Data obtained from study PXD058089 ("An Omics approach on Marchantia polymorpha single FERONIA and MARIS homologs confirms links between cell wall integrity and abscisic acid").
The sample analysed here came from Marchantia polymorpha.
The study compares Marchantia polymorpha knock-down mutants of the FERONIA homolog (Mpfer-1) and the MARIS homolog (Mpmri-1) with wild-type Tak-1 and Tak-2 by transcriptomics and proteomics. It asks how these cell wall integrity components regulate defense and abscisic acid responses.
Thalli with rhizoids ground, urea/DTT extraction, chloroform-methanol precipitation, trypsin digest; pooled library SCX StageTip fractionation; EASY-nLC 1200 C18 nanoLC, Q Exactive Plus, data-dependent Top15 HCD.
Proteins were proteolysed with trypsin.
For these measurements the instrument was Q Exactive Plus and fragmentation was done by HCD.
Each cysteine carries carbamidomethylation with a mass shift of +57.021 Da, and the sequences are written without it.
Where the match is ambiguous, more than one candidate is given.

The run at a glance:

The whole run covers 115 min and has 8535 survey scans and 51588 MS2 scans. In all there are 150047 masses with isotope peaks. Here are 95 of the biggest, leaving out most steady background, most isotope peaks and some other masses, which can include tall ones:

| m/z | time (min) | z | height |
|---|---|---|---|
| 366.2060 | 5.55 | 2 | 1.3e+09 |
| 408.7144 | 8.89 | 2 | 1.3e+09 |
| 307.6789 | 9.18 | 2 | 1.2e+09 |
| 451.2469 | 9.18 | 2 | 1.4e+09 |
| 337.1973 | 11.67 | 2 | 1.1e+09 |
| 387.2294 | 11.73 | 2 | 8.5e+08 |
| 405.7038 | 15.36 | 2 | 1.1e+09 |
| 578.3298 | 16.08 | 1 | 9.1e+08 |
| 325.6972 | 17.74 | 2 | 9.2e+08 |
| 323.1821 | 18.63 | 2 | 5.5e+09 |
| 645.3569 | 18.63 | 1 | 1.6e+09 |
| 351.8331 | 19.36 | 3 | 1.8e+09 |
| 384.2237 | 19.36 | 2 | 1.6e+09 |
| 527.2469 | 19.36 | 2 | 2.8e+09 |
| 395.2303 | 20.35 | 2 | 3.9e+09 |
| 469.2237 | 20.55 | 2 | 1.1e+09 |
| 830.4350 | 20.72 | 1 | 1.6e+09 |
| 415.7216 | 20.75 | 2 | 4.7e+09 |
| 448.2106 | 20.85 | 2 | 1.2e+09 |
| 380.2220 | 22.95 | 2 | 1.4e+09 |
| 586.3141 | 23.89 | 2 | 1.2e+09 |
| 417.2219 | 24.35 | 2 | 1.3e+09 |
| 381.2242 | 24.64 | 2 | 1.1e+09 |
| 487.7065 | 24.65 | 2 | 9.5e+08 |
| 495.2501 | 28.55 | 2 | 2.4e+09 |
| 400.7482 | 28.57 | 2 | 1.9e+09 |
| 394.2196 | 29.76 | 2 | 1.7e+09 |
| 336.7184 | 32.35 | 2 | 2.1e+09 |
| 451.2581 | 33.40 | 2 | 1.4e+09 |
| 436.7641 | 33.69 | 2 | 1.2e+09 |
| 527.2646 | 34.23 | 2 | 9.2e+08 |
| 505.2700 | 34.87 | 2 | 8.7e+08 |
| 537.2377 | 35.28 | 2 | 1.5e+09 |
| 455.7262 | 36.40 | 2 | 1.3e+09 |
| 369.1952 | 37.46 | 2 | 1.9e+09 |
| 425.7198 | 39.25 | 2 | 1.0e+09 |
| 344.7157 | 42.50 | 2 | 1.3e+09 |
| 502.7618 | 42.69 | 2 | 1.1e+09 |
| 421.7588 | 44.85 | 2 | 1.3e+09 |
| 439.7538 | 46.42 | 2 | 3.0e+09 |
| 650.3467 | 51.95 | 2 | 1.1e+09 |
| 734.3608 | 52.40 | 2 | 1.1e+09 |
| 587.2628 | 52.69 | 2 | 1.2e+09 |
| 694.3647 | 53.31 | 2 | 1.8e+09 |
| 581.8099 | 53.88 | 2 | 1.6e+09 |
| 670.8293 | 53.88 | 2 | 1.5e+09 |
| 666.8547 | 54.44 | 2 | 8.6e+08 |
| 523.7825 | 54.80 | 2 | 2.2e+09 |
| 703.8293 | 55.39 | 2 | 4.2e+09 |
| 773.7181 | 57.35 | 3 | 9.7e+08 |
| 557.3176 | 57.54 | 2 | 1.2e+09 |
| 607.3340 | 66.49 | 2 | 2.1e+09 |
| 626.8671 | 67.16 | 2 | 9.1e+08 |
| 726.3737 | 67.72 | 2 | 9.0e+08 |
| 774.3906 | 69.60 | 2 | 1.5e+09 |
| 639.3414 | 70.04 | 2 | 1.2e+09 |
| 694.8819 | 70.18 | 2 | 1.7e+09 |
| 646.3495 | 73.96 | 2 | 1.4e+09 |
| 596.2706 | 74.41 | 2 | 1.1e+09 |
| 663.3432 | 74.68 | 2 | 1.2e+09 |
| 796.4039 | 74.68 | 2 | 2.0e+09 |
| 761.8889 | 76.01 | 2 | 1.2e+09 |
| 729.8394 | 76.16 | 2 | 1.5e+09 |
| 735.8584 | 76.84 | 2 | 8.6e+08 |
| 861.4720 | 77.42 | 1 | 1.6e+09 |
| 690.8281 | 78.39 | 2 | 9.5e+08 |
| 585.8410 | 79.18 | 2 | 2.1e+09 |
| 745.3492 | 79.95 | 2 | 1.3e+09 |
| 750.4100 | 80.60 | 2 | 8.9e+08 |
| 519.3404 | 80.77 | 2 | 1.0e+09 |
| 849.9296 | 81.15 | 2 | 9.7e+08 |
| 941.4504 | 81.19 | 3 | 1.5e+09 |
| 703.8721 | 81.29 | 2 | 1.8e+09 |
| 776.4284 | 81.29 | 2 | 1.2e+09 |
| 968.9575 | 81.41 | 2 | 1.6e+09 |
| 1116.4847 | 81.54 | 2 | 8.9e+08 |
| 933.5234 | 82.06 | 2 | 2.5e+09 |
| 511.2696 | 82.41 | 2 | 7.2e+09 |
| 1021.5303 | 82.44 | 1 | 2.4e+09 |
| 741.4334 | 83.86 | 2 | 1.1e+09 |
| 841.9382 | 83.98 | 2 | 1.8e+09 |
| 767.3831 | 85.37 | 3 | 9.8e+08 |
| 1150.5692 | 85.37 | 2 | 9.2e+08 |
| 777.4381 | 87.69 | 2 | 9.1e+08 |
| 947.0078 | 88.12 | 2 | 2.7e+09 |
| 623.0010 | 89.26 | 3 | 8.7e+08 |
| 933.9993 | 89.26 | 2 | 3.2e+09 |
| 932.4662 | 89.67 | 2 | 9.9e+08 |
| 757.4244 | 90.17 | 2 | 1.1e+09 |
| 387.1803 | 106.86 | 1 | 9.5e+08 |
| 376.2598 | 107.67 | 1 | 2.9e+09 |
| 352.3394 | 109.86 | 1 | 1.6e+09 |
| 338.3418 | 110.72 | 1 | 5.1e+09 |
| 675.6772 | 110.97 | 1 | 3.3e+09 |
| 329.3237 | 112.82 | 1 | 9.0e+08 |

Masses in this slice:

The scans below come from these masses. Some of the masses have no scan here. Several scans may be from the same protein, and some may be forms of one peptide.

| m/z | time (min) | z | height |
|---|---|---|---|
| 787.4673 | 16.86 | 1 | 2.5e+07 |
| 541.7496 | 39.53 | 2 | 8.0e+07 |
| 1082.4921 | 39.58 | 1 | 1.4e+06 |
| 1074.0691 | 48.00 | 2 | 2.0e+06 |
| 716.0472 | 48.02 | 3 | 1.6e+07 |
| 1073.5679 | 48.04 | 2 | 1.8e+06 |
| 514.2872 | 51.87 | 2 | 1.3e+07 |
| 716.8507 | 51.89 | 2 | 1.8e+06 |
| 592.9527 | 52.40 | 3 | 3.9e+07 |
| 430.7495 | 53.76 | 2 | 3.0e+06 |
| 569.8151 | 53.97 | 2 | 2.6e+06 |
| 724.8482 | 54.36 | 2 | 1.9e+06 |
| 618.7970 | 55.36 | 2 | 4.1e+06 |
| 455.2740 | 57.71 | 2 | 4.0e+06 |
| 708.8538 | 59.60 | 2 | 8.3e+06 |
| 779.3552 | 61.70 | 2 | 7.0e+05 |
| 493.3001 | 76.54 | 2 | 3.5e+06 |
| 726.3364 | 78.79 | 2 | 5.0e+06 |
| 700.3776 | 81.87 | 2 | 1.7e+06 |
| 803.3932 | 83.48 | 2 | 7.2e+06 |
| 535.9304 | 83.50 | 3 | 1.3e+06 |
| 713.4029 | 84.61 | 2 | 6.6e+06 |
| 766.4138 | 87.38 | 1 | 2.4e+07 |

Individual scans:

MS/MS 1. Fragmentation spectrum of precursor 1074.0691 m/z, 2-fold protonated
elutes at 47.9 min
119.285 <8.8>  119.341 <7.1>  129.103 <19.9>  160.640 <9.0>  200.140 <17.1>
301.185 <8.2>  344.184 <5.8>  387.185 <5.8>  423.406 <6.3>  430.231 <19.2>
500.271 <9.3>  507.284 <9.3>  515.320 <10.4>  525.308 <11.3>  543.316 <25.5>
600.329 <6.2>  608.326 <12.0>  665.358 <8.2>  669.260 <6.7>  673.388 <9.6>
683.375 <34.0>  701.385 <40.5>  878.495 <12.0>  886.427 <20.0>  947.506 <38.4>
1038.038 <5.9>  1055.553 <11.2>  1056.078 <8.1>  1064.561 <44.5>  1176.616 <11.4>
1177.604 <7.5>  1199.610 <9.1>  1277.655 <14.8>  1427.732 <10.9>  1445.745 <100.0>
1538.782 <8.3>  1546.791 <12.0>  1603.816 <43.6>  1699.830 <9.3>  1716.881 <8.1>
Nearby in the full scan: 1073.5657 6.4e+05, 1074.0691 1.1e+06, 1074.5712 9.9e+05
Best hit: AKTEIGTPATTQPLETTSTAK at M+1 [99%]
Protein: Protein kinase domain-containing protein (MARPO_0025s0051, A0A2R6XB84)
Assigned peaks:
119.285 <8.8>[n/a]  119.341 <7.1>[n/a]  129.103 <19.9>[y1-H2O]  160.640 <9.0>[n/a]  200.140 <17.1>[b2]
301.185 <8.2>[b3]  344.184 <5.8>[n/a]  387.185 <5.8>[n/a]  423.406 <6.3>[n/a]  430.231 <19.2>[b4]
500.271 <9.3>[n/a]  507.284 <9.3>[y5]  515.320 <10.4>[a5]  525.308 <11.3>[b5-H2O]  543.316 <25.5>[b5]
600.329 <6.2>[b6]  608.326 <12.0>[y6]  665.358 <8.2>[n/a]  669.260 <6.7>[n/a]  673.388 <9.6>[a7]
683.375 <34.0>[b7-H2O]  701.385 <40.5>[b7]  878.495 <12.0>[n/a]  886.427 <20.0>[n/a]  947.506 <38.4>[y9]
1038.038 <5.9>[y20(2+)]  1055.553 <11.2>[n/a]  1056.078 <8.1>[n/a]  1064.561 <44.5>[precursor-H2O(2+)]  1176.616 <11.4>[y11]
1177.604 <7.5>[n/a]  1199.610 <9.1>[b12]  1277.655 <14.8>[y12]  1427.732 <10.9>[y14-H2O]  1445.745 <100.0>[y14]
1538.782 <8.3>[b15]  1546.791 <12.0>[y15]  1603.816 <43.6>[y16]  1699.830 <9.3>[n/a]  1716.881 <8.1>[y17]

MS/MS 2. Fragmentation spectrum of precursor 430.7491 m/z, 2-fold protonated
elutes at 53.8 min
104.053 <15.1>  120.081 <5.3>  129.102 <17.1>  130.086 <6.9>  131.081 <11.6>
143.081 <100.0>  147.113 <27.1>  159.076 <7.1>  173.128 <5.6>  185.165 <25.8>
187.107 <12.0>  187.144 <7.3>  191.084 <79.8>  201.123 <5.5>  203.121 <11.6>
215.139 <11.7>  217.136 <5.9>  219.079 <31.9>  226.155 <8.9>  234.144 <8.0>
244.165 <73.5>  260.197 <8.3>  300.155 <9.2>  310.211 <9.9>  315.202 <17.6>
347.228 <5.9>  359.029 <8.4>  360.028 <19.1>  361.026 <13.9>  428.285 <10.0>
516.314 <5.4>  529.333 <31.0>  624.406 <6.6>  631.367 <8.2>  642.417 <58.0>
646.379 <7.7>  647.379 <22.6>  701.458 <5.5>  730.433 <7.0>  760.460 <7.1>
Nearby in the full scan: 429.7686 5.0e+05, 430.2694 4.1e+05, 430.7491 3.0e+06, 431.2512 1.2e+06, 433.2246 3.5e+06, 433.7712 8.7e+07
Best hit: SMLTLAPK [99%]
Protein: Protein kinase domain-containing protein (MARPO_0025s0051, A0A2R6XB84)
Assigned peaks:
104.053 <15.1>[immonium M]  120.081 <5.3>[n/a]  129.102 <17.1>[y1-H2O]  130.086 <6.9>[y1-NH3]  131.081 <11.6>[n/a]
143.081 <100.0>[n/a]  147.113 <27.1>[y1]  159.076 <7.1>[n/a]  173.128 <5.6>[n/a]  185.165 <25.8>[n/a]
187.107 <12.0>[n/a]  187.144 <7.3>[int LT-CO]  191.084 <79.8>[a2]  201.123 <5.5>[n/a]  203.121 <11.6>[n/a]
215.139 <11.7>[int LT]  217.136 <5.9>[n/a]  219.079 <31.9>[b2]  226.155 <8.9>[y2-H2O]  234.144 <8.0>[n/a]
244.165 <73.5>[y2]  260.197 <8.3>[n/a]  300.155 <9.2>[n/a]  310.211 <9.9>[n/a]  315.202 <17.6>[y3]
347.228 <5.9>[n/a]  359.029 <8.4>[n/a]  360.028 <19.1>[n/a]  361.026 <13.9>[n/a]  428.285 <10.0>[y4]
516.314 <5.4>[n/a]  529.333 <31.0>[y5]  624.406 <6.6>[y6-H2O]  631.367 <8.2>[n/a]  642.417 <58.0>[y6]
646.379 <7.7>[n/a]  647.379 <22.6>[n/a]  701.458 <5.5>[n/a]  730.433 <7.0>[n/a]  760.460 <7.1>[n/a]

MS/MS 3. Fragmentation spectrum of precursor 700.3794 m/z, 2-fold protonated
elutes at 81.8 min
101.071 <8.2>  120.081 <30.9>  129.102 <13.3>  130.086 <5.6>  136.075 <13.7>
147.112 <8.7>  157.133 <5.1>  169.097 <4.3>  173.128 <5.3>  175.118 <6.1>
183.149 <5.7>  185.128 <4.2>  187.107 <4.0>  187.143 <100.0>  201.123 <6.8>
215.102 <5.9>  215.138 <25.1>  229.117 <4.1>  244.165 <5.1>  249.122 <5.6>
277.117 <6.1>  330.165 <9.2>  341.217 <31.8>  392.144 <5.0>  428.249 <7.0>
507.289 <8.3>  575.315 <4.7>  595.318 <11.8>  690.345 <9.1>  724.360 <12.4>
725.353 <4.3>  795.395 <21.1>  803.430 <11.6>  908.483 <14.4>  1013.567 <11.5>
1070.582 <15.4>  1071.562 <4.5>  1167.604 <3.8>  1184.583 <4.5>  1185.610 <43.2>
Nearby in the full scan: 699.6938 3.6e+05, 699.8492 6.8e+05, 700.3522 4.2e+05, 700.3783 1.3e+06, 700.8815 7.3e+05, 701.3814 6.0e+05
Best hit: TIDGPIIDFSPPK [99%]
Protein: a variant or close relative of Tyrosinase copper-binding domain-containing protein (AXG93_1663s1040, A0A176W193)
Assigned peaks:
101.071 <8.2>[n/a]  120.081 <30.9>[immonium F]  129.102 <13.3>[y1-H2O]  130.086 <5.6>[y1-NH3]  136.075 <13.7>[n/a]
147.112 <8.7>[y1]  157.133 <5.1>[n/a]  169.097 <4.3>[n/a]  173.128 <5.3>[n/a]  175.118 <6.1>[n/a]
183.149 <5.7>[n/a]  185.128 <4.2>[n/a]  187.107 <4.0>[n/a]  187.143 <100.0>[a2]  201.123 <6.8>[int ID-CO]
215.102 <5.9>[n/a]  215.138 <25.1>[b2]  229.117 <4.1>[int ID]  244.165 <5.1>[y2]  249.122 <5.6>[n/a]
277.117 <6.1>[n/a]  330.165 <9.2>[b3]  341.217 <31.8>[y3]  392.144 <5.0>[n/a]  428.249 <7.0>[y4]
507.289 <8.3>[y9(2+)]  575.315 <4.7>[y5]  595.318 <11.8>[n/a]  690.345 <9.1>[y6]  724.360 <12.4>[n/a]
725.353 <4.3>[n/a]  795.395 <21.1>[n/a]  803.430 <11.6>[y7]  908.483 <14.4>[n/a]  1013.567 <11.5>[y9]
1070.582 <15.4>[y10]  1071.562 <4.5>[n/a]  1167.604 <3.8>[y11-H2O]  1184.583 <4.5>[n/a]  1185.610 <43.2>[y11]

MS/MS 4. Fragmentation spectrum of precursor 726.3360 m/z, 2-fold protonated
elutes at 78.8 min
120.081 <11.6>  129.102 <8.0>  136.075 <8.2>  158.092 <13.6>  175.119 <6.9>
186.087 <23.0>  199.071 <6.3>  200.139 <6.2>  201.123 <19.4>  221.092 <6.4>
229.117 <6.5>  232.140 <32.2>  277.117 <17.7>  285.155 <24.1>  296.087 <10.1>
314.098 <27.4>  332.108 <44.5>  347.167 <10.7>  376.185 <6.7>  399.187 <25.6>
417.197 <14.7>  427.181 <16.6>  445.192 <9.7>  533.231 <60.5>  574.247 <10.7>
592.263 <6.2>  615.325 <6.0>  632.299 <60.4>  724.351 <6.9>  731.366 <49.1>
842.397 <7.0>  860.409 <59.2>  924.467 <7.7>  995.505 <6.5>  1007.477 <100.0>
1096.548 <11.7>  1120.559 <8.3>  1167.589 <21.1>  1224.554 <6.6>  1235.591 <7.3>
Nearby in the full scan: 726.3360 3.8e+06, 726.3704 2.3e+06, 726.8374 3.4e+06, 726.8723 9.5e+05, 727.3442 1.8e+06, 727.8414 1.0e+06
Best hit: ESDIFEVVGEDGR [99%]
Protein: Serine/threonine-protein kinase RIO2 (Mp_6g01680, A0AAF6BMH6)
Assigned peaks:
120.081 <11.6>[immonium F]  129.102 <8.0>[n/a]  136.075 <8.2>[n/a]  158.092 <13.6>[y1-NH3]  175.119 <6.9>[y1]
186.087 <23.0>[n/a]  199.071 <6.3>[b2-H2O]  200.139 <6.2>[n/a]  201.123 <19.4>[int DI-CO]  221.092 <6.4>[n/a]
229.117 <6.5>[int DI]  232.140 <32.2>[y2]  277.117 <17.7>[int FE]  285.155 <24.1>[n/a]  296.087 <10.1>[n/a]
314.098 <27.4>[b3-H2O]  332.108 <44.5>[b3]  347.167 <10.7>[y3]  376.185 <6.7>[int DIF]  399.187 <25.6>[n/a]
417.197 <14.7>[a4]  427.181 <16.6>[b4-H2O]  445.192 <9.7>[b4]  533.231 <60.5>[y5]  574.247 <10.7>[b5-H2O]
592.263 <6.2>[b5]  615.325 <6.0>[n/a]  632.299 <60.4>[y6]  724.351 <6.9>[n/a]  731.366 <49.1>[y7]
842.397 <7.0>[y8-H2O]  860.409 <59.2>[y8]  924.467 <7.7>[n/a]  995.505 <6.5>[n/a]  1007.477 <100.0>[y9]
1096.548 <11.7>[n/a]  1120.559 <8.3>[y10]  1167.589 <21.1>[n/a]  1224.554 <6.6>[n/a]  1235.591 <7.3>[y11]

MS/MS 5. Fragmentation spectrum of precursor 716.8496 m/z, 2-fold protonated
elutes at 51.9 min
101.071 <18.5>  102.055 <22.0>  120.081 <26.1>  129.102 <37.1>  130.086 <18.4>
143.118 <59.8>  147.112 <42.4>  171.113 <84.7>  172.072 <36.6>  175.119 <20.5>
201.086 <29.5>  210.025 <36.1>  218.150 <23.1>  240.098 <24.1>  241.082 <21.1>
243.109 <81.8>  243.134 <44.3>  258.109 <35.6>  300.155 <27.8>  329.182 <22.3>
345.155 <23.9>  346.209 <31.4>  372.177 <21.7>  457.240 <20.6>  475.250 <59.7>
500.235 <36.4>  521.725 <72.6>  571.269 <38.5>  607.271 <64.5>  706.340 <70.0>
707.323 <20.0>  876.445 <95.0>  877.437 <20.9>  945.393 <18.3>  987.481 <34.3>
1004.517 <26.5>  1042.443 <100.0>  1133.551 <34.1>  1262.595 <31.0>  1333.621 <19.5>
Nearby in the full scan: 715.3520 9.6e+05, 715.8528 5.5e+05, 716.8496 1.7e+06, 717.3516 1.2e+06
Best hit: VAEEQGIVW[+15.9949]EEK [70%]
Protein: Ferredoxin--NADP reductase, chloroplastic (Mp_6g00090, A0AAF6BLY1), if the peptide is right
Assigned peaks:
101.071 <18.5>[immonium Q]  102.055 <22.0>[immonium E]  120.081 <26.1>[n/a]  129.102 <37.1>[y1-H2O]  130.086 <18.4>[y1-NH3]
143.118 <59.8>[a2]  147.112 <42.4>[y1]  171.113 <84.7>[b2]  172.072 <36.6>[n/a]  175.119 <20.5>[n/a]
201.086 <29.5>[n/a]  210.025 <36.1>[n/a]  218.150 <23.1>[n/a]  240.098 <24.1>[n/a]  241.082 <21.1>[n/a]
243.109 <81.8>[n/a]  243.134 <44.3>[n/a]  258.109 <35.6>[n/a]  300.155 <27.8>[b3]  329.182 <22.3>[n/a]
345.155 <23.9>[n/a]  346.209 <31.4>[n/a]  372.177 <21.7>[n/a]  457.240 <20.6>[n/a]  475.250 <59.7>[n/a]
500.235 <36.4>[n/a]  521.725 <72.6>[n/a]  571.269 <38.5>[n/a]  607.271 <64.5>[y4]  706.340 <70.0>[y5]
707.323 <20.0>[n/a]  876.445 <95.0>[y7]  877.437 <20.9>[n/a]  945.393 <18.3>[n/a]  987.481 <34.3>[y8-NH3]
1004.517 <26.5>[n/a]  1042.443 <100.0>[n/a]  1133.551 <34.1>[y9]  1262.595 <31.0>[y10]  1333.621 <19.5>[y11]

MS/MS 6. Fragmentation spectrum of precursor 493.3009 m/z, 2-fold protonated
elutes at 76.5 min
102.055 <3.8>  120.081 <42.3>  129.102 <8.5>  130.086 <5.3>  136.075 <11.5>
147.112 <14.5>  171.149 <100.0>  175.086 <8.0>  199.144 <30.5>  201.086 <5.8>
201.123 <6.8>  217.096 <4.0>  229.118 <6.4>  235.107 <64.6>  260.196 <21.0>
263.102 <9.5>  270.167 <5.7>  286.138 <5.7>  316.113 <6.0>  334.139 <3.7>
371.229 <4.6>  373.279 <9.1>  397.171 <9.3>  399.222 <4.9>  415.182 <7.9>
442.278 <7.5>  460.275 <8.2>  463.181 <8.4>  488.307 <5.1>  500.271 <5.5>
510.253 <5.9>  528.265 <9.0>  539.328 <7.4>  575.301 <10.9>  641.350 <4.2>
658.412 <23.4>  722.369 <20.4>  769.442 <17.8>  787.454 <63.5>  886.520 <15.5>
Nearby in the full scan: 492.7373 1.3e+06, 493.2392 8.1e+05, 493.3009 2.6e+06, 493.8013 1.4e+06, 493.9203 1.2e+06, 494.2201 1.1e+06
Best hit: VVEGLDLLK [99%]
Protein: peptidylprolyl isomerase (AXG93_3506s1310, A0A176VLL2)
Assigned peaks:
102.055 <3.8>[immonium E]  120.081 <42.3>[n/a]  129.102 <8.5>[y1-H2O]  130.086 <5.3>[y1-NH3]  136.075 <11.5>[n/a]
147.112 <14.5>[y1]  171.149 <100.0>[a2]  175.086 <8.0>[n/a]  199.144 <30.5>[b2]  201.086 <5.8>[n/a]
201.123 <6.8>[int VE-CO]  217.096 <4.0>[n/a]  229.118 <6.4>[int VE]  235.107 <64.6>[n/a]  260.196 <21.0>[y2]
263.102 <9.5>[n/a]  270.167 <5.7>[n/a]  286.138 <5.7>[int VEG]  316.113 <6.0>[n/a]  334.139 <3.7>[n/a]
371.229 <4.6>[n/a]  373.279 <9.1>[y3]  397.171 <9.3>[n/a]  399.222 <4.9>[int VEGL]  415.182 <7.9>[int EGLD]
442.278 <7.5>[n/a]  460.275 <8.2>[n/a]  463.181 <8.4>[n/a]  488.307 <5.1>[y4]  500.271 <5.5>[n/a]
510.253 <5.9>[n/a]  528.265 <9.0>[n/a]  539.328 <7.4>[n/a]  575.301 <10.9>[n/a]  641.350 <4.2>[n/a]
658.412 <23.4>[y6]  722.369 <20.4>[n/a]  769.442 <17.8>[y7-H2O]  787.454 <63.5>[y7]  886.520 <15.5>[y8]

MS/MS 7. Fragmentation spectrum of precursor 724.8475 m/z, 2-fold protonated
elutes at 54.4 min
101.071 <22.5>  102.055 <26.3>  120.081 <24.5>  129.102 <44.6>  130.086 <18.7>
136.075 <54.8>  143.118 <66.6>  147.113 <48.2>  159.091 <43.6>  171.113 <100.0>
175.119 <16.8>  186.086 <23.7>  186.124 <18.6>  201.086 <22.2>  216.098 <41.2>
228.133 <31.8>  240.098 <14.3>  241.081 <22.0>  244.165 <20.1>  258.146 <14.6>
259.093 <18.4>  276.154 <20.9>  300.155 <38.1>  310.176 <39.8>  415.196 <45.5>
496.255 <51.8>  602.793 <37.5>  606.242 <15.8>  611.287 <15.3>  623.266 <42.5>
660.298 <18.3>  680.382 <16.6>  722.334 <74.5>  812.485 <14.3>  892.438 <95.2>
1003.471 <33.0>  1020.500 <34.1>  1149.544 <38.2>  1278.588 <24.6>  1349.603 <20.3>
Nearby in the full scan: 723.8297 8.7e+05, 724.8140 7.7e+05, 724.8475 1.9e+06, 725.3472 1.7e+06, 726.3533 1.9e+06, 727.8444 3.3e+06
Best hit: VAEEQGIVW[+31.9898]EEK [90%]
Protein: Ferredoxin--NADP reductase, chloroplastic (Mp_6g00090, A0AAF6BLY1)
Assigned peaks:
101.071 <22.5>[immonium Q]  102.055 <26.3>[immonium E]  120.081 <24.5>[n/a]  129.102 <44.6>[y1-H2O]  130.086 <18.7>[y1-NH3]
136.075 <54.8>[n/a]  143.118 <66.6>[a2]  147.113 <48.2>[y1]  159.091 <43.6>[immonium W]  171.113 <100.0>[b2]
175.119 <16.8>[n/a]  186.086 <23.7>[int QG]  186.124 <18.6>[n/a]  201.086 <22.2>[int AE]  216.098 <41.2>[n/a]
228.133 <31.8>[n/a]  240.098 <14.3>[n/a]  241.081 <22.0>[int EE-H2O]  244.165 <20.1>[n/a]  258.146 <14.6>[y2-H2O]
259.093 <18.4>[int EE]  276.154 <20.9>[y2]  300.155 <38.1>[b3]  310.176 <39.8>[n/a]  415.196 <45.5>[n/a]
496.255 <51.8>[n/a]  602.793 <37.5>[n/a]  606.242 <15.8>[y4-NH3]  611.287 <15.3>[n/a]  623.266 <42.5>[y4]
660.298 <18.3>[n/a]  680.382 <16.6>[n/a]  722.334 <74.5>[y5]  812.485 <14.3>[n/a]  892.438 <95.2>[y7]
1003.471 <33.0>[y8-NH3]  1020.500 <34.1>[y8]  1149.544 <38.2>[y9]  1278.588 <24.6>[y10]  1349.603 <20.3>[n/a]

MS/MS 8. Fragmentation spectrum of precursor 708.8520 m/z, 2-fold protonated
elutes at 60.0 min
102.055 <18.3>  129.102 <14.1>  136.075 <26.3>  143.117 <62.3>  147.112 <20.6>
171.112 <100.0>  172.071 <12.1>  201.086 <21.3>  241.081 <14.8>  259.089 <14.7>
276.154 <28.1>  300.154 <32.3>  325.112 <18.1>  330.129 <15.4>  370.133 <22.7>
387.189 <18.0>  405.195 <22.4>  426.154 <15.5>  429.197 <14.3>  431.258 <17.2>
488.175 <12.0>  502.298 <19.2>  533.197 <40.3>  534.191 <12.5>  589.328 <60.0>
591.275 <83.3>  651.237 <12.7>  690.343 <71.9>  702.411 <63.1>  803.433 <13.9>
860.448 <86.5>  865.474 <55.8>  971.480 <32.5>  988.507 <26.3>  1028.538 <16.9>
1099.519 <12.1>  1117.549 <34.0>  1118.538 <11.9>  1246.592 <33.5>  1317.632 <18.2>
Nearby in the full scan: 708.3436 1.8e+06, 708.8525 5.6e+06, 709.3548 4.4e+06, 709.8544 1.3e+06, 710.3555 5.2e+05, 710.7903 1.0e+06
Compared with scan 7, this peptide measures about 31.99 Da lighter. Recurring here: scan 7's b2, b3, y1 and y2. Moved by the same mass: that scan's y4 to 591.275, y5 to 690.343, y7 to 860.448, y8 to 988.507, y9 to 1117.549.
Best hit: VAEEQGIVWEEK [99%]
Protein: Ferredoxin--NADP reductase, chloroplastic (Mp_6g00090, A0AAF6BLY1)
Assigned peaks:
102.055 <18.3>[immonium E]  129.102 <14.1>[y1-H2O]  136.075 <26.3>[n/a]  143.117 <62.3>[a2]  147.112 <20.6>[y1]
171.112 <100.0>[b2]  172.071 <12.1>[n/a]  201.086 <21.3>[int AE]  241.081 <14.8>[n/a]  259.089 <14.7>[n/a]
276.154 <28.1>[y2]  300.154 <32.3>[b3]  325.112 <18.1>[n/a]  330.129 <15.4>[int AEE]  370.133 <22.7>[n/a]
387.189 <18.0>[y3-H2O]  405.195 <22.4>[y3]  426.154 <15.5>[n/a]  429.197 <14.3>[b4]  431.258 <17.2>[n/a]
488.175 <12.0>[n/a]  502.298 <19.2>[n/a]  533.197 <40.3>[n/a]  534.191 <12.5>[n/a]  589.328 <60.0>[n/a]
591.275 <83.3>[y4]  651.237 <12.7>[n/a]  690.343 <71.9>[y5]  702.411 <63.1>[n/a]  803.433 <13.9>[y6]
860.448 <86.5>[y7]  865.474 <55.8>[n/a]  971.480 <32.5>[y8-NH3]  988.507 <26.3>[y8]  1028.538 <16.9>[n/a]
1099.519 <12.1>[n/a]  1117.549 <34.0>[y9]  1118.538 <11.9>[n/a]  1246.592 <33.5>[y10]  1317.632 <18.2>[y11]

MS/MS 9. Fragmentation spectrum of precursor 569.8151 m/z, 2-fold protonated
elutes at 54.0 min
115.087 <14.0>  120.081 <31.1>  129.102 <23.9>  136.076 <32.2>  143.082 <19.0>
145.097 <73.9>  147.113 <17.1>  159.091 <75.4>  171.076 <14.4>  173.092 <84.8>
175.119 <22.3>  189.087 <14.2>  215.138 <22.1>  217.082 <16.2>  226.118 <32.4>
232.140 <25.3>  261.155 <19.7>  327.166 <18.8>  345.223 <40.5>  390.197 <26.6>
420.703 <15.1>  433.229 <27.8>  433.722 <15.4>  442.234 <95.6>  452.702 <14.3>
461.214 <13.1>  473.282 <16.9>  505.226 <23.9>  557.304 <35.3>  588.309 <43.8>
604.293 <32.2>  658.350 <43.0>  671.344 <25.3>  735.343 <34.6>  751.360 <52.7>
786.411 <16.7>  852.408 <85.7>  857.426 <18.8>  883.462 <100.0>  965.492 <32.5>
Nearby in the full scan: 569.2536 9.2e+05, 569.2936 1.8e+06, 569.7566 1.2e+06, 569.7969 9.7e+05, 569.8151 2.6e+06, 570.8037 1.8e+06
Best hit: AALPQTPDGLR [99%]
Protein: Equilibrative nucleoside transporter (AXG93_684s1450, A0A176W8X9)
Assigned peaks:
115.087 <14.0>[a2]  120.081 <31.1>[n/a]  129.102 <23.9>[n/a]  136.076 <32.2>[n/a]  143.082 <19.0>[b2]
145.097 <73.9>[n/a]  147.113 <17.1>[n/a]  159.091 <75.4>[n/a]  171.076 <14.4>[n/a]  173.092 <84.8>[n/a]
175.119 <22.3>[y1]  189.087 <14.2>[n/a]  215.138 <22.1>[n/a]  217.082 <16.2>[n/a]  226.118 <32.4>[n/a]
232.140 <25.3>[n/a]  261.155 <19.7>[n/a]  327.166 <18.8>[int PQT]  345.223 <40.5>[y3]  390.197 <26.6>[n/a]
420.703 <15.1>[n/a]  433.229 <27.8>[y8-H2O(2+)]  433.722 <15.4>[y8-NH3(2+)]  442.234 <95.6>[y8(2+)]  452.702 <14.3>[n/a]
461.214 <13.1>[n/a]  473.282 <16.9>[n/a]  505.226 <23.9>[n/a]  557.304 <35.3>[y5]  588.309 <43.8>[n/a]
604.293 <32.2>[n/a]  658.350 <43.0>[y6]  671.344 <25.3>[n/a]  735.343 <34.6>[n/a]  751.360 <52.7>[n/a]
786.411 <16.7>[y7]  852.408 <85.7>[n/a]  857.426 <18.8>[n/a]  883.462 <100.0>[y8]  965.492 <32.5>[n/a]

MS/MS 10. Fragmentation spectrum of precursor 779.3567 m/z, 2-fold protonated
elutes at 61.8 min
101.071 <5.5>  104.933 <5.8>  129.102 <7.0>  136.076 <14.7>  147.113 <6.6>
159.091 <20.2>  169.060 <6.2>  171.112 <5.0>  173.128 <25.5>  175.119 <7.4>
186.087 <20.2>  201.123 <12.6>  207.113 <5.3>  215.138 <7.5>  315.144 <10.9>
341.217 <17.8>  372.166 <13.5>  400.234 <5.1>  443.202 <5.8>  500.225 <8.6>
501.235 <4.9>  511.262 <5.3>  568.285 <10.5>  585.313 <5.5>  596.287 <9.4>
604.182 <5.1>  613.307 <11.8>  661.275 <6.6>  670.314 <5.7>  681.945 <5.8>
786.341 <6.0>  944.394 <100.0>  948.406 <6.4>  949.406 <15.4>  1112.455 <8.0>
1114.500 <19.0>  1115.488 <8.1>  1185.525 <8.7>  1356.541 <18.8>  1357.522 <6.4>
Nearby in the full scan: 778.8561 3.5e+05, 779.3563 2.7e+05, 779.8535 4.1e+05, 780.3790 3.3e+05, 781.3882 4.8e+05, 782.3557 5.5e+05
Best hit: GQWAGIPADCCPPK at M+1 [99%]
Protein: Tyrosinase copper-binding domain-containing protein (AXG93_1663s1040, A0A176W193)
Assigned peaks:
101.071 <5.5>[immonium Q]  104.933 <5.8>[n/a]  129.102 <7.0>[y1-H2O]  136.076 <14.7>[n/a]  147.113 <6.6>[y1]
159.091 <20.2>[immonium W]  169.060 <6.2>[b2-NH3]  171.112 <5.0>[int GI]  173.128 <25.5>[n/a]  175.119 <7.4>[n/a]
186.087 <20.2>[b2]  201.123 <12.6>[n/a]  207.113 <5.3>[n/a]  215.138 <7.5>[n/a]  315.144 <10.9>[int QW]
341.217 <17.8>[y3]  372.166 <13.5>[b3]  400.234 <5.1>[n/a]  443.202 <5.8>[b4]  500.225 <8.6>[b5]
501.235 <4.9>[n/a]  511.262 <5.3>[n/a]  568.285 <10.5>[n/a]  585.313 <5.5>[a6]  596.287 <9.4>[b6-NH3]
604.182 <5.1>[int PADCC]  613.307 <11.8>[b6]  661.275 <6.6>[y5]  670.314 <5.7>[n/a]  681.945 <5.8>[n/a]
786.341 <6.0>[n/a]  944.394 <100.0>[y8]  948.406 <6.4>[n/a]  949.406 <15.4>[n/a]  1112.455 <8.0>[n/a]
1114.500 <19.0>[y10]  1115.488 <8.1>[n/a]  1185.525 <8.7>[n/a]  1356.541 <18.8>[n/a]  1357.522 <6.4>[n/a]

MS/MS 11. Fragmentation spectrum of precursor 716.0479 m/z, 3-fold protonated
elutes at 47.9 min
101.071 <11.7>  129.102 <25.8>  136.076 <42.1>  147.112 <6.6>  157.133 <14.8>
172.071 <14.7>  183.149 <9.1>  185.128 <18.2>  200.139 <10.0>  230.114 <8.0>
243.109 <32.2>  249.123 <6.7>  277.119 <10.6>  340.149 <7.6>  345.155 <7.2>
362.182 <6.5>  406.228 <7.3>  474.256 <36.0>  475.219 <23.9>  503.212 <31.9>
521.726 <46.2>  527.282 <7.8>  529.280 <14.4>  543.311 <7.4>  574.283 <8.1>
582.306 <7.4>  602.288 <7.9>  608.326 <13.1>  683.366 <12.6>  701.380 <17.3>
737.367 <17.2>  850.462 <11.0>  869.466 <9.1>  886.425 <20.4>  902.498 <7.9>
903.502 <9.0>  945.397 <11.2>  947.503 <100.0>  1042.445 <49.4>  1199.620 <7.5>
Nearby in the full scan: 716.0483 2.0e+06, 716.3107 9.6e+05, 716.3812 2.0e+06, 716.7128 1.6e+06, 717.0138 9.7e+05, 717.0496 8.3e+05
Best hit: AKTEIGTPATTQPLETTSTAK [99%]
Protein: Protein kinase domain-containing protein (MARPO_0025s0051, A0A2R6XB84)
Assigned peaks:
101.071 <11.7>[immonium Q]  129.102 <25.8>[y1-H2O]  136.076 <42.1>[n/a]  147.112 <6.6>[y1]  157.133 <14.8>[n/a]
172.071 <14.7>[n/a]  183.149 <9.1>[n/a]  185.128 <18.2>[n/a]  200.139 <10.0>[b2]  230.114 <8.0>[n/a]
243.109 <32.2>[n/a]  249.123 <6.7>[n/a]  277.119 <10.6>[n/a]  340.149 <7.6>[n/a]  345.155 <7.2>[n/a]
362.182 <6.5>[n/a]  406.228 <7.3>[y4]  474.256 <36.0>[y9(2+)]  475.219 <23.9>[n/a]  503.212 <31.9>[n/a]
521.726 <46.2>[n/a]  527.282 <7.8>[b11-H2O(2+)]  529.280 <14.4>[y10-H2O(2+)]  543.311 <7.4>[b5]  574.283 <8.1>[n/a]
582.306 <7.4>[n/a]  602.288 <7.9>[n/a]  608.326 <13.1>[y6]  683.366 <12.6>[b7-H2O]  701.380 <17.3>[b7]
737.367 <17.2>[y7]  850.462 <11.0>[n/a]  869.466 <9.1>[b9]  886.425 <20.4>[n/a]  902.498 <7.9>[n/a]
903.502 <9.0>[n/a]  945.397 <11.2>[n/a]  947.503 <100.0>[y9]  1042.445 <49.4>[n/a]  1199.620 <7.5>[b12]

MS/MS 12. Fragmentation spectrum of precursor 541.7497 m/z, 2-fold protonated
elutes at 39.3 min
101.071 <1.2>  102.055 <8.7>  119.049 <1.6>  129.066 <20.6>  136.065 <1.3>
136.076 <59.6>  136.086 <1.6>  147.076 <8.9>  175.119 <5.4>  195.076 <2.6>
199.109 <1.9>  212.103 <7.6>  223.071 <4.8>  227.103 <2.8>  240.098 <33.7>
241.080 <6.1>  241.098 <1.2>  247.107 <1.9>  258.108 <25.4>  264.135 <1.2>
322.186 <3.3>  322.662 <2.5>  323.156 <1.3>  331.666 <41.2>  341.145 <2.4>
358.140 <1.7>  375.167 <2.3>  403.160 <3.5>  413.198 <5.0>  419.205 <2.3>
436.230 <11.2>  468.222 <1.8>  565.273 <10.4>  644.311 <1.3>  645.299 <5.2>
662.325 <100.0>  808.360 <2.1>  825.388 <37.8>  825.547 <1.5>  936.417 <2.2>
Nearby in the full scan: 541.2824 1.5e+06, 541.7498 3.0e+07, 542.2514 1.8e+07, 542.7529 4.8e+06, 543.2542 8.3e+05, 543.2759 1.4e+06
Best hit: EQYPENFR [99%]
Protein: Ferredoxin--NADP reductase, chloroplastic (Mp_6g00090, A0AAF6BLY1)
Assigned peaks:
101.071 <1.2>[immonium Q]  102.055 <8.7>[a1]  119.049 <1.6>[n/a]  129.066 <20.6>[n/a]  136.065 <1.3>[n/a]
136.076 <59.6>[immonium Y]  136.086 <1.6>[n/a]  147.076 <8.9>[n/a]  175.119 <5.4>[y1]  195.076 <2.6>[n/a]
199.109 <1.9>[int PE-CO]  212.103 <7.6>[n/a]  223.071 <4.8>[n/a]  227.103 <2.8>[int PE]  240.098 <33.7>[b2-H2O]
241.080 <6.1>[b2-NH3]  241.098 <1.2>[n/a]  247.107 <1.9>[n/a]  258.108 <25.4>[b2]  264.135 <1.2>[n/a]
322.186 <3.3>[y2]  322.662 <2.5>[y5-H2O(2+)]  323.156 <1.3>[y5-NH3(2+)]  331.666 <41.2>[y5(2+)]  341.145 <2.4>[int PEN]
358.140 <1.7>[n/a]  375.167 <2.3>[n/a]  403.160 <3.5>[b3-H2O]  413.198 <5.0>[y6(2+)]  419.205 <2.3>[y3-NH3]
436.230 <11.2>[y3]  468.222 <1.8>[y7-H2O(2+)]  565.273 <10.4>[y4]  644.311 <1.3>[y5-H2O]  645.299 <5.2>[y5-NH3]
662.325 <100.0>[y5]  808.360 <2.1>[y6-NH3]  825.388 <37.8>[y6]  825.547 <1.5>[n/a]  936.417 <2.2>[y7-NH3]

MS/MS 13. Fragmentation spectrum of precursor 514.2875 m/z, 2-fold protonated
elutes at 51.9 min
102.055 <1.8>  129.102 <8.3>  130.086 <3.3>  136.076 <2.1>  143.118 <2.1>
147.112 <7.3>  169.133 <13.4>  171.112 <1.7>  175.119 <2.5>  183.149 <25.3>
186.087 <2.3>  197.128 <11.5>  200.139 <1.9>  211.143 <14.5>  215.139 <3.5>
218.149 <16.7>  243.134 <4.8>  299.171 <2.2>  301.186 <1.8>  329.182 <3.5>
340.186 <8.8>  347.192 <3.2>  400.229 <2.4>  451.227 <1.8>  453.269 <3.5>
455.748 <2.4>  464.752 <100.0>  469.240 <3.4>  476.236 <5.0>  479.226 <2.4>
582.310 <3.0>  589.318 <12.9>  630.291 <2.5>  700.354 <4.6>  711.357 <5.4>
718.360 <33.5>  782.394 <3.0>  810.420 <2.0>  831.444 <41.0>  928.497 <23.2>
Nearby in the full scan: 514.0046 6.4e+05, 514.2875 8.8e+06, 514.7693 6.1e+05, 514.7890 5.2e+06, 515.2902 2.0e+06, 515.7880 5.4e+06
Best hit: VPLELEEAK [99%]
Protein: Ferredoxin--NADP reductase, chloroplastic (Mp_6g00090, A0AAF6BLY1)
Assigned peaks:
102.055 <1.8>[immonium E]  129.102 <8.3>[y1-H2O]  130.086 <3.3>[y1-NH3]  136.076 <2.1>[n/a]  143.118 <2.1>[n/a]
147.112 <7.3>[y1]  169.133 <13.4>[a2]  171.112 <1.7>[n/a]  175.119 <2.5>[n/a]  183.149 <25.3>[int PL-CO]
186.087 <2.3>[n/a]  197.128 <11.5>[b2]  200.139 <1.9>[y2-H2O]  211.143 <14.5>[int PL]  215.139 <3.5>[int LE-CO]
218.149 <16.7>[y2]  243.134 <4.8>[int LE]  299.171 <2.2>[n/a]  301.186 <1.8>[n/a]  329.182 <3.5>[y3-H2O]
340.186 <8.8>[int PLE]  347.192 <3.2>[y3]  400.229 <2.4>[n/a]  451.227 <1.8>[n/a]  453.269 <3.5>[int PLEL]
455.748 <2.4>[y8-H2O(2+)]  464.752 <100.0>[y8(2+)]  469.240 <3.4>[n/a]  476.236 <5.0>[y4]  479.226 <2.4>[n/a]
582.310 <3.0>[int PLELE]  589.318 <12.9>[y5]  630.291 <2.5>[n/a]  700.354 <4.6>[y6-H2O]  711.357 <5.4>[int PLELEE]
718.360 <33.5>[y6]  782.394 <3.0>[n/a]  810.420 <2.0>[b7]  831.444 <41.0>[y7]  928.497 <23.2>[y8]

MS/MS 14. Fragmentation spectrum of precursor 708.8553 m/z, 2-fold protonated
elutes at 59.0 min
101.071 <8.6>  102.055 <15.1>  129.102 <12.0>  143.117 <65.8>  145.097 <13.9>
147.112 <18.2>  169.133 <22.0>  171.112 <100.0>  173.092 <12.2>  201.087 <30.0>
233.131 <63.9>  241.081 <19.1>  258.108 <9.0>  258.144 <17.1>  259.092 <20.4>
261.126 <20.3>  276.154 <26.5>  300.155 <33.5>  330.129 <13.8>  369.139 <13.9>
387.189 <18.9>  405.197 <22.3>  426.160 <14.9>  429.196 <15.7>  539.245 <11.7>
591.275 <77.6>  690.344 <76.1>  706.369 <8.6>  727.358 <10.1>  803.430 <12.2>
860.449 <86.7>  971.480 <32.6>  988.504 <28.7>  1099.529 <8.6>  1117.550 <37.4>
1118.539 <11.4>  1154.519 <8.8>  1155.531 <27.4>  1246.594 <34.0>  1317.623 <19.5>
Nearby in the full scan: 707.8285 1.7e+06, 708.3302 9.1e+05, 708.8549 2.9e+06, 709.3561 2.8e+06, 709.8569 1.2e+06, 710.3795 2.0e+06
Same precursor as scan 8. The peaks in common include scan 8's y4, y5, y6, y7, y8, y9, y10 and y11.
Best hit: VAEEQGIVWEEK [99%]
Protein: Ferredoxin--NADP reductase, chloroplastic (Mp_6g00090, A0AAF6BLY1)
Assigned peaks:
101.071 <8.6>[immonium Q]  102.055 <15.1>[immonium E]  129.102 <12.0>[y1-H2O]  143.117 <65.8>[a2]  145.097 <13.9>[n/a]
147.112 <18.2>[y1]  169.133 <22.0>[n/a]  171.112 <100.0>[b2]  173.092 <12.2>[int AE-CO]  201.087 <30.0>[int AE]
233.131 <63.9>[n/a]  241.081 <19.1>[int EE-H2O]  258.108 <9.0>[int EQ]  258.144 <17.1>[y2-H2O]  259.092 <20.4>[int EE]
261.126 <20.3>[n/a]  276.154 <26.5>[y2]  300.155 <33.5>[b3]  330.129 <13.8>[int AEE]  369.139 <13.9>[n/a]
387.189 <18.9>[y3-H2O]  405.197 <22.3>[y3]  426.160 <14.9>[n/a]  429.196 <15.7>[b4]  539.245 <11.7>[b5-H2O]
591.275 <77.6>[y4]  690.344 <76.1>[y5]  706.369 <8.6>[n/a]  727.358 <10.1>[b7]  803.430 <12.2>[y6]
860.449 <86.7>[y7]  971.480 <32.6>[y8-NH3]  988.504 <28.7>[y8]  1099.529 <8.6>[y9-H2O]  1117.550 <37.4>[y9]
1118.539 <11.4>[n/a]  1154.519 <8.8>[n/a]  1155.531 <27.4>[n/a]  1246.594 <34.0>[y10]  1317.623 <19.5>[y11]

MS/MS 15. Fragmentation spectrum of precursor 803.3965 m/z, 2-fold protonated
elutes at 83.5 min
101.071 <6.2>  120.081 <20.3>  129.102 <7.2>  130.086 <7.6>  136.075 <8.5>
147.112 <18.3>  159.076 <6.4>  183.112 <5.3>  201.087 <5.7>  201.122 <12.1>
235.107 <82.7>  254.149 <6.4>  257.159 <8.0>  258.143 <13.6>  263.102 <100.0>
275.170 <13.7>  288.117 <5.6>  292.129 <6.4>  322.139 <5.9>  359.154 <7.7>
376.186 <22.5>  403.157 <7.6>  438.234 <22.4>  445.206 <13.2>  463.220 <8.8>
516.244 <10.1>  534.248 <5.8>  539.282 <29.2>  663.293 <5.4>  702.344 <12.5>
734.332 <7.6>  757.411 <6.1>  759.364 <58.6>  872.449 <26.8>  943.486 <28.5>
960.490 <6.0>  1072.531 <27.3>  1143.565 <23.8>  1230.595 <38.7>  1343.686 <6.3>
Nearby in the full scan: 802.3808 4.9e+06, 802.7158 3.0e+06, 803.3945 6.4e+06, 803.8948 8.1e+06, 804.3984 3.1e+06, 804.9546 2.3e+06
Best hit: DFLSAEALGYTYQK [99%]
Protein: Tyrosinase copper-binding domain-containing protein (AXG93_1663s1040, A0A176W193)
Assigned peaks:
101.071 <6.2>[immonium Q]  120.081 <20.3>[immonium F]  129.102 <7.2>[y1-H2O]  130.086 <7.6>[y1-NH3]  136.075 <8.5>[immonium Y]
147.112 <18.3>[y1]  159.076 <6.4>[int SA]  183.112 <5.3>[int LS-H2O]  201.087 <5.7>[int AE]  201.122 <12.1>[int LS]
235.107 <82.7>[a2]  254.149 <6.4>[n/a]  257.159 <8.0>[y2-H2O]  258.143 <13.6>[y2-NH3]  263.102 <100.0>[b2]
275.170 <13.7>[y2]  288.117 <5.6>[int SAE]  292.129 <6.4>[int YQ]  322.139 <5.9>[int GYT]  359.154 <7.7>[int SAEA]
376.186 <22.5>[b3]  403.157 <7.6>[n/a]  438.234 <22.4>[y3]  445.206 <13.2>[b4-H2O]  463.220 <8.8>[b4]
516.244 <10.1>[b5-H2O]  534.248 <5.8>[n/a]  539.282 <29.2>[y4]  663.293 <5.4>[b6]  702.344 <12.5>[y5]
734.332 <7.6>[b7]  757.411 <6.1>[n/a]  759.364 <58.6>[y6]  872.449 <26.8>[y7]  943.486 <28.5>[y8]
960.490 <6.0>[n/a]  1072.531 <27.3>[y9]  1143.565 <23.8>[y10]  1230.595 <38.7>[y11]  1343.686 <6.3>[y12]

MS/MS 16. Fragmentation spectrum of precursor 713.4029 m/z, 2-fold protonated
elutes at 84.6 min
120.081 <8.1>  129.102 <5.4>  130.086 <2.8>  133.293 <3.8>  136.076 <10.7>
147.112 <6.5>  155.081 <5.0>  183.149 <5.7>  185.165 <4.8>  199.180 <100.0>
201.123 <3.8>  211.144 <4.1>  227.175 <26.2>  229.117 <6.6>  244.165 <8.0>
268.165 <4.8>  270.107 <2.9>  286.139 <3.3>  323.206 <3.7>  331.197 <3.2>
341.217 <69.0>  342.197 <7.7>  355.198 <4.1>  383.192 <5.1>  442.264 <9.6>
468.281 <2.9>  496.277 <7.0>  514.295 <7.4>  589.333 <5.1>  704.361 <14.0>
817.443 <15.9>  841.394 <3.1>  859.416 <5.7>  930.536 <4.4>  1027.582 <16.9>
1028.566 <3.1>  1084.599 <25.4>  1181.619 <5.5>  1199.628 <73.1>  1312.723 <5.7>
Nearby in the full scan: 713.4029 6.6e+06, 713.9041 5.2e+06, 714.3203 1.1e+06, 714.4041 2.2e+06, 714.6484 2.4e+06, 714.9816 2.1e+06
Best hit: IIDGPIIDFTPPK [99%]
Protein: Tyrosinase copper-binding domain-containing protein (AXG93_1663s1040, A0A176W193)
Assigned peaks:
120.081 <8.1>[immonium F]  129.102 <5.4>[y1-H2O]  130.086 <2.8>[y1-NH3]  133.293 <3.8>[n/a]  136.076 <10.7>[n/a]
147.112 <6.5>[y1]  155.081 <5.0>[int GP]  183.149 <5.7>[int PI-CO]  185.165 <4.8>[n/a]  199.180 <100.0>[a2]
201.123 <3.8>[int ID-CO]  211.144 <4.1>[int PI]  227.175 <26.2>[b2]  229.117 <6.6>[int ID]  244.165 <8.0>[y2]
268.165 <4.8>[int GPI]  270.107 <2.9>[int DGP]  286.139 <3.3>[int IDG]  323.206 <3.7>[y3-H2O]  331.197 <3.2>[n/a]
341.217 <69.0>[y3]  342.197 <7.7>[b3]  355.198 <4.1>[n/a]  383.192 <5.1>[int IDGP]  442.264 <9.6>[y4]
468.281 <2.9>[a5]  496.277 <7.0>[b5]  514.295 <7.4>[y9(2+)]  589.333 <5.1>[y5]  704.361 <14.0>[y6]
817.443 <15.9>[y7]  841.394 <3.1>[n/a]  859.416 <5.7>[n/a]  930.536 <4.4>[y8]  1027.582 <16.9>[y9]
1028.566 <3.1>[n/a]  1084.599 <25.4>[y10]  1181.619 <5.5>[y11-H2O]  1199.628 <73.1>[y11]  1312.723 <5.7>[y12]

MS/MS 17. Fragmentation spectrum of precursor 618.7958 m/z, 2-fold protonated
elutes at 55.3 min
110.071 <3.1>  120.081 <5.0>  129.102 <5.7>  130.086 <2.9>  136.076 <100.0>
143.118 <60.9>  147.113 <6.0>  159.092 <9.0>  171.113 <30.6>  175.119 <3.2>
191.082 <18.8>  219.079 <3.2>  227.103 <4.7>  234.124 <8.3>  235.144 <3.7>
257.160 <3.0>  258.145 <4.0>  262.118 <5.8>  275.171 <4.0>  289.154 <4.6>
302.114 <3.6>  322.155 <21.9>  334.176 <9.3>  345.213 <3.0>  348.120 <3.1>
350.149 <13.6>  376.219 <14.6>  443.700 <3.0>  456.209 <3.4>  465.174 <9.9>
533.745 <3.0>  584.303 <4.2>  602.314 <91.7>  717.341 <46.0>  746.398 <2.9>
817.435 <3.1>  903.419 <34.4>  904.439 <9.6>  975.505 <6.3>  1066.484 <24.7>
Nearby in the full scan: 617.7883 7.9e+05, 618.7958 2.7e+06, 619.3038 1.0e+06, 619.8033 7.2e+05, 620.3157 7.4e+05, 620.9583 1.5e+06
Best hit: AVYWDPETQK [99%]
Protein: Ferredoxin--NADP reductase, chloroplastic (Mp_6g00090, A0AAF6BLY1)
Assigned peaks:
110.071 <3.1>[n/a]  120.081 <5.0>[n/a]  129.102 <5.7>[y1-H2O]  130.086 <2.9>[y1-NH3]  136.076 <100.0>[immonium Y]
143.118 <60.9>[a2]  147.113 <6.0>[y1]  159.092 <9.0>[immonium W]  171.113 <30.6>[b2]  175.119 <3.2>[n/a]
191.082 <18.8>[n/a]  219.079 <3.2>[n/a]  227.103 <4.7>[int PE]  234.124 <8.3>[n/a]  235.144 <3.7>[n/a]
257.160 <3.0>[y2-H2O]  258.145 <4.0>[y2-NH3]  262.118 <5.8>[n/a]  275.171 <4.0>[y2]  289.154 <4.6>[n/a]
302.114 <3.6>[int WD]  322.155 <21.9>[int YW-CO]  334.176 <9.3>[b3]  345.213 <3.0>[n/a]  348.120 <3.1>[n/a]
350.149 <13.6>[int YW]  376.219 <14.6>[y3]  443.700 <3.0>[y7-NH3(2+)]  456.209 <3.4>[int PETQ]  465.174 <9.9>[int YWD]
533.745 <3.0>[y8(2+)]  584.303 <4.2>[y5-H2O]  602.314 <91.7>[y5]  717.341 <46.0>[y6]  746.398 <2.9>[n/a]
817.435 <3.1>[n/a]  903.419 <34.4>[y7]  904.439 <9.6>[n/a]  975.505 <6.3>[n/a]  1066.484 <24.7>[y8]

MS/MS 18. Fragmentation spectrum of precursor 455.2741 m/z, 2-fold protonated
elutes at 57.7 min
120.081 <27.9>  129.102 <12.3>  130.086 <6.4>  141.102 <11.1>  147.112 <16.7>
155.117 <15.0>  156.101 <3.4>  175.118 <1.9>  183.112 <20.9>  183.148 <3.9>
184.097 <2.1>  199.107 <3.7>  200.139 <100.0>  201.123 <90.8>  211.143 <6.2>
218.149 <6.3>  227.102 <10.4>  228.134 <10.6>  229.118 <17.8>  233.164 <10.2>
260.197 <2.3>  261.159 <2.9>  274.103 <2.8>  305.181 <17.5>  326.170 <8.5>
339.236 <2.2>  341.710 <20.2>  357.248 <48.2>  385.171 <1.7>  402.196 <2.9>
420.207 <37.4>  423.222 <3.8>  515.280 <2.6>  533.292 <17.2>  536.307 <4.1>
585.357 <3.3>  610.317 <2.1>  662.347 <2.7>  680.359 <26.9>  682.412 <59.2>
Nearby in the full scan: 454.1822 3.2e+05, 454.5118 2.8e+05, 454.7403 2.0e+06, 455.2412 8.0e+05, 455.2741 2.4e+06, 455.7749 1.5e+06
Best hit: NIPEVPIK [80%]
Protein: peptidylprolyl isomerase (AXG93_3506s1310, A0A176VLL2), if the peptide is right
Assigned peaks:
120.081 <27.9>[n/a]  129.102 <12.3>[y1-H2O]  130.086 <6.4>[y1-NH3]  141.102 <11.1>[n/a]  147.112 <16.7>[y1]
155.117 <15.0>[n/a]  156.101 <3.4>[n/a]  175.118 <1.9>[n/a]  183.112 <20.9>[n/a]  183.148 <3.9>[int IP-CO]
184.097 <2.1>[n/a]  199.107 <3.7>[int PE-CO]  200.139 <100.0>[a2]  201.123 <90.8>[int EV-CO]  211.143 <6.2>[int IP]
218.149 <6.3>[n/a]  227.102 <10.4>[int PE]  228.134 <10.6>[b2]  229.118 <17.8>[int EV]  233.164 <10.2>[n/a]
260.197 <2.3>[y2]  261.159 <2.9>[n/a]  274.103 <2.8>[n/a]  305.181 <17.5>[n/a]  326.170 <8.5>[int PEV]
339.236 <2.2>[y3-H2O]  341.710 <20.2>[y6(2+)]  357.248 <48.2>[y3]  385.171 <1.7>[n/a]  402.196 <2.9>[n/a]
420.207 <37.4>[n/a]  423.222 <3.8>[int PEVP]  515.280 <2.6>[n/a]  533.292 <17.2>[n/a]  536.307 <4.1>[int PEVPI]
585.357 <3.3>[y5]  610.317 <2.1>[n/a]  662.347 <2.7>[n/a]  680.359 <26.9>[n/a]  682.412 <59.2>[y6]

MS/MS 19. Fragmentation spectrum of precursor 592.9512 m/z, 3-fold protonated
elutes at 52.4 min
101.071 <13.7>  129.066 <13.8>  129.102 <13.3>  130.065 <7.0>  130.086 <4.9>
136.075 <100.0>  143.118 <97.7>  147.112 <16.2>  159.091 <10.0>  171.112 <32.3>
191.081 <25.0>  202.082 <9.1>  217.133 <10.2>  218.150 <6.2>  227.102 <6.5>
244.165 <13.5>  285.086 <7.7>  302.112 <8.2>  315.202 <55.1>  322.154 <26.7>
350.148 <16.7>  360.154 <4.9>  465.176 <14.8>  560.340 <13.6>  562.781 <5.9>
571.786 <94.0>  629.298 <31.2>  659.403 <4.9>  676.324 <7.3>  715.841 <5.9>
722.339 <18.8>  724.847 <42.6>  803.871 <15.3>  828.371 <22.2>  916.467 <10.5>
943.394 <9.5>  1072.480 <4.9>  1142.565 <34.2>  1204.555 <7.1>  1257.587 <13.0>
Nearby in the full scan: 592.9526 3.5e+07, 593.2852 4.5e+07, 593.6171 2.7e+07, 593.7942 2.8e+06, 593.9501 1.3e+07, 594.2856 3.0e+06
Against scan 17, the neutral mass is about 540.25 Da heavier. Shared peaks include scan 17's b2 and y1. Shifted by that mass, divided by the ion's charge: that scan's y3 to 916.467 (y8 here), y5 to 1142.565 (y10 here), y6 to 1257.587 (y11 here), y8(2+) to 803.871 (y13(2+) here).
Best hit: AVYWDPETQKEDPAK [99%]
Protein: Ferredoxin--NADP reductase, chloroplastic (Mp_6g00090, A0AAF6BLY1)
Assigned peaks:
101.071 <13.7>[immonium Q]  129.066 <13.8>[n/a]  129.102 <13.3>[y1-H2O]  130.065 <7.0>[n/a]  130.086 <4.9>[y1-NH3]
136.075 <100.0>[immonium Y]  143.118 <97.7>[a2]  147.112 <16.2>[y1]  159.091 <10.0>[immonium W]  171.112 <32.3>[b2]
191.081 <25.0>[n/a]  202.082 <9.1>[n/a]  217.133 <10.2>[n/a]  218.150 <6.2>[y2]  227.102 <6.5>[int PE]
244.165 <13.5>[n/a]  285.086 <7.7>[n/a]  302.112 <8.2>[int WD]  315.202 <55.1>[y3]  322.154 <26.7>[int YW-CO]
350.148 <16.7>[int YW]  360.154 <4.9>[n/a]  465.176 <14.8>[int YWD]  560.340 <13.6>[n/a]  562.781 <5.9>[y10-H2O(2+)]
571.786 <94.0>[y10(2+)]  629.298 <31.2>[y11(2+)]  659.403 <4.9>[n/a]  676.324 <7.3>[n/a]  715.841 <5.9>[n/a]
722.339 <18.8>[y12(2+)]  724.847 <42.6>[n/a]  803.871 <15.3>[y13(2+)]  828.371 <22.2>[n/a]  916.467 <10.5>[y8]
943.394 <9.5>[n/a]  1072.480 <4.9>[n/a]  1142.565 <34.2>[y10]  1204.555 <7.1>[n/a]  1257.587 <13.0>[y11]

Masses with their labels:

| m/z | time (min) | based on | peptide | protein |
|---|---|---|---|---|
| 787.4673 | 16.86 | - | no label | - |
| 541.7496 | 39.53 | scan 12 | EQYPENFR | Ferredoxin--NADP reductase, chloroplastic (A0AAF6BLY1) |
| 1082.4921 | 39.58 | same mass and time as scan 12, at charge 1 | EQYPENFR | Ferredoxin--NADP reductase, chloroplastic (A0AAF6BLY1) |
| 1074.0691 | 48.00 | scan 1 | AKTEIGTPATTQPLETTSTAK at M+1 | Protein kinase domain-containing protein (A0A2R6XB84) |
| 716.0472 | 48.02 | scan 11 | AKTEIGTPATTQPLETTSTAK | Protein kinase domain-containing protein (A0A2R6XB84) |
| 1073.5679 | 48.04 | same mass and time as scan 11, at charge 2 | AKTEIGTPATTQPLETTSTAK | Protein kinase domain-containing protein (A0A2R6XB84) |
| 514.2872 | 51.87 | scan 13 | VPLELEEAK | Ferredoxin--NADP reductase, chloroplastic (A0AAF6BLY1) |
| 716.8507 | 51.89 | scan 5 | VAEEQGIVW[+15.9949]EEK (uncertain) | Ferredoxin--NADP reductase, chloroplastic (A0AAF6BLY1), if the peptide is right |
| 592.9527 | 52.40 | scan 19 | AVYWDPETQKEDPAK | Ferredoxin--NADP reductase, chloroplastic (A0AAF6BLY1) |
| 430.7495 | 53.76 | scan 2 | SMLTLAPK | Protein kinase domain-containing protein (A0A2R6XB84) |
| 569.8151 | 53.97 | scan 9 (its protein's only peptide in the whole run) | AALPQTPDGLR | Equilibrative nucleoside transporter (A0A176W8X9) (rests on one peptide) |
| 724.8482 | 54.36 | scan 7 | VAEEQGIVW[+31.9898]EEK | Ferredoxin--NADP reductase, chloroplastic (A0AAF6BLY1) |
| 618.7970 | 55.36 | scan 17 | AVYWDPETQK | Ferredoxin--NADP reductase, chloroplastic (A0AAF6BLY1) |
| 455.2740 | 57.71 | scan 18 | NIPEVPIK (uncertain) | peptidylprolyl isomerase (A0A176VLL2), if the peptide is right |
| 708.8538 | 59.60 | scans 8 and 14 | VAEEQGIVWEEK | Ferredoxin--NADP reductase, chloroplastic (A0AAF6BLY1) |
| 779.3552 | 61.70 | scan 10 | GQWAGIPADCCPPK at M+1 | Tyrosinase copper-binding domain-containing protein (A0A176W193) |
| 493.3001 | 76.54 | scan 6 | VVEGLDLLK | peptidylprolyl isomerase (A0A176VLL2) |
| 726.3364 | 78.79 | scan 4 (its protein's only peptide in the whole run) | ESDIFEVVGEDGR | Serine/threonine-protein kinase RIO2 (A0AAF6BMH6) (rests on one peptide) |
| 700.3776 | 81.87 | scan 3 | TIDGPIIDFSPPK | a variant or close relative of Tyrosinase copper-binding domain-containing protein (A0A176W193) |
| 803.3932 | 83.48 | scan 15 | DFLSAEALGYTYQK | Tyrosinase copper-binding domain-containing protein (A0A176W193) |
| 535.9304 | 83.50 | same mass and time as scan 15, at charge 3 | DFLSAEALGYTYQK | Tyrosinase copper-binding domain-containing protein (A0A176W193) |
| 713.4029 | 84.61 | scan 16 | IIDGPIIDFTPPK | Tyrosinase copper-binding domain-containing protein (A0A176W193) |
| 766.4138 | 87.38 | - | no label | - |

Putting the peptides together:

- Scans 1, 2 and 11: 2 peptides of Protein kinase domain-containing protein (MARPO_0025s0051, A0A2R6XB84). These scans cover residues 426-433 and 594-614 of its 825 residues.
- Scans 3, 10, 15 and 16: 4 peptides of Tyrosinase copper-binding domain-containing protein (AXG93_1663s1040, A0A176W193) or of its close relatives.
- Scans 7, 8, 12, 13, 14, 17 and 19: 5 peptides of Ferredoxin--NADP reductase, chloroplastic (Mp_6g00090, A0AAF6BLY1). These scans cover residues 84-92, 187-201, 295-302 and 361-372 of its 387 residues. Scan 5 may belong here too.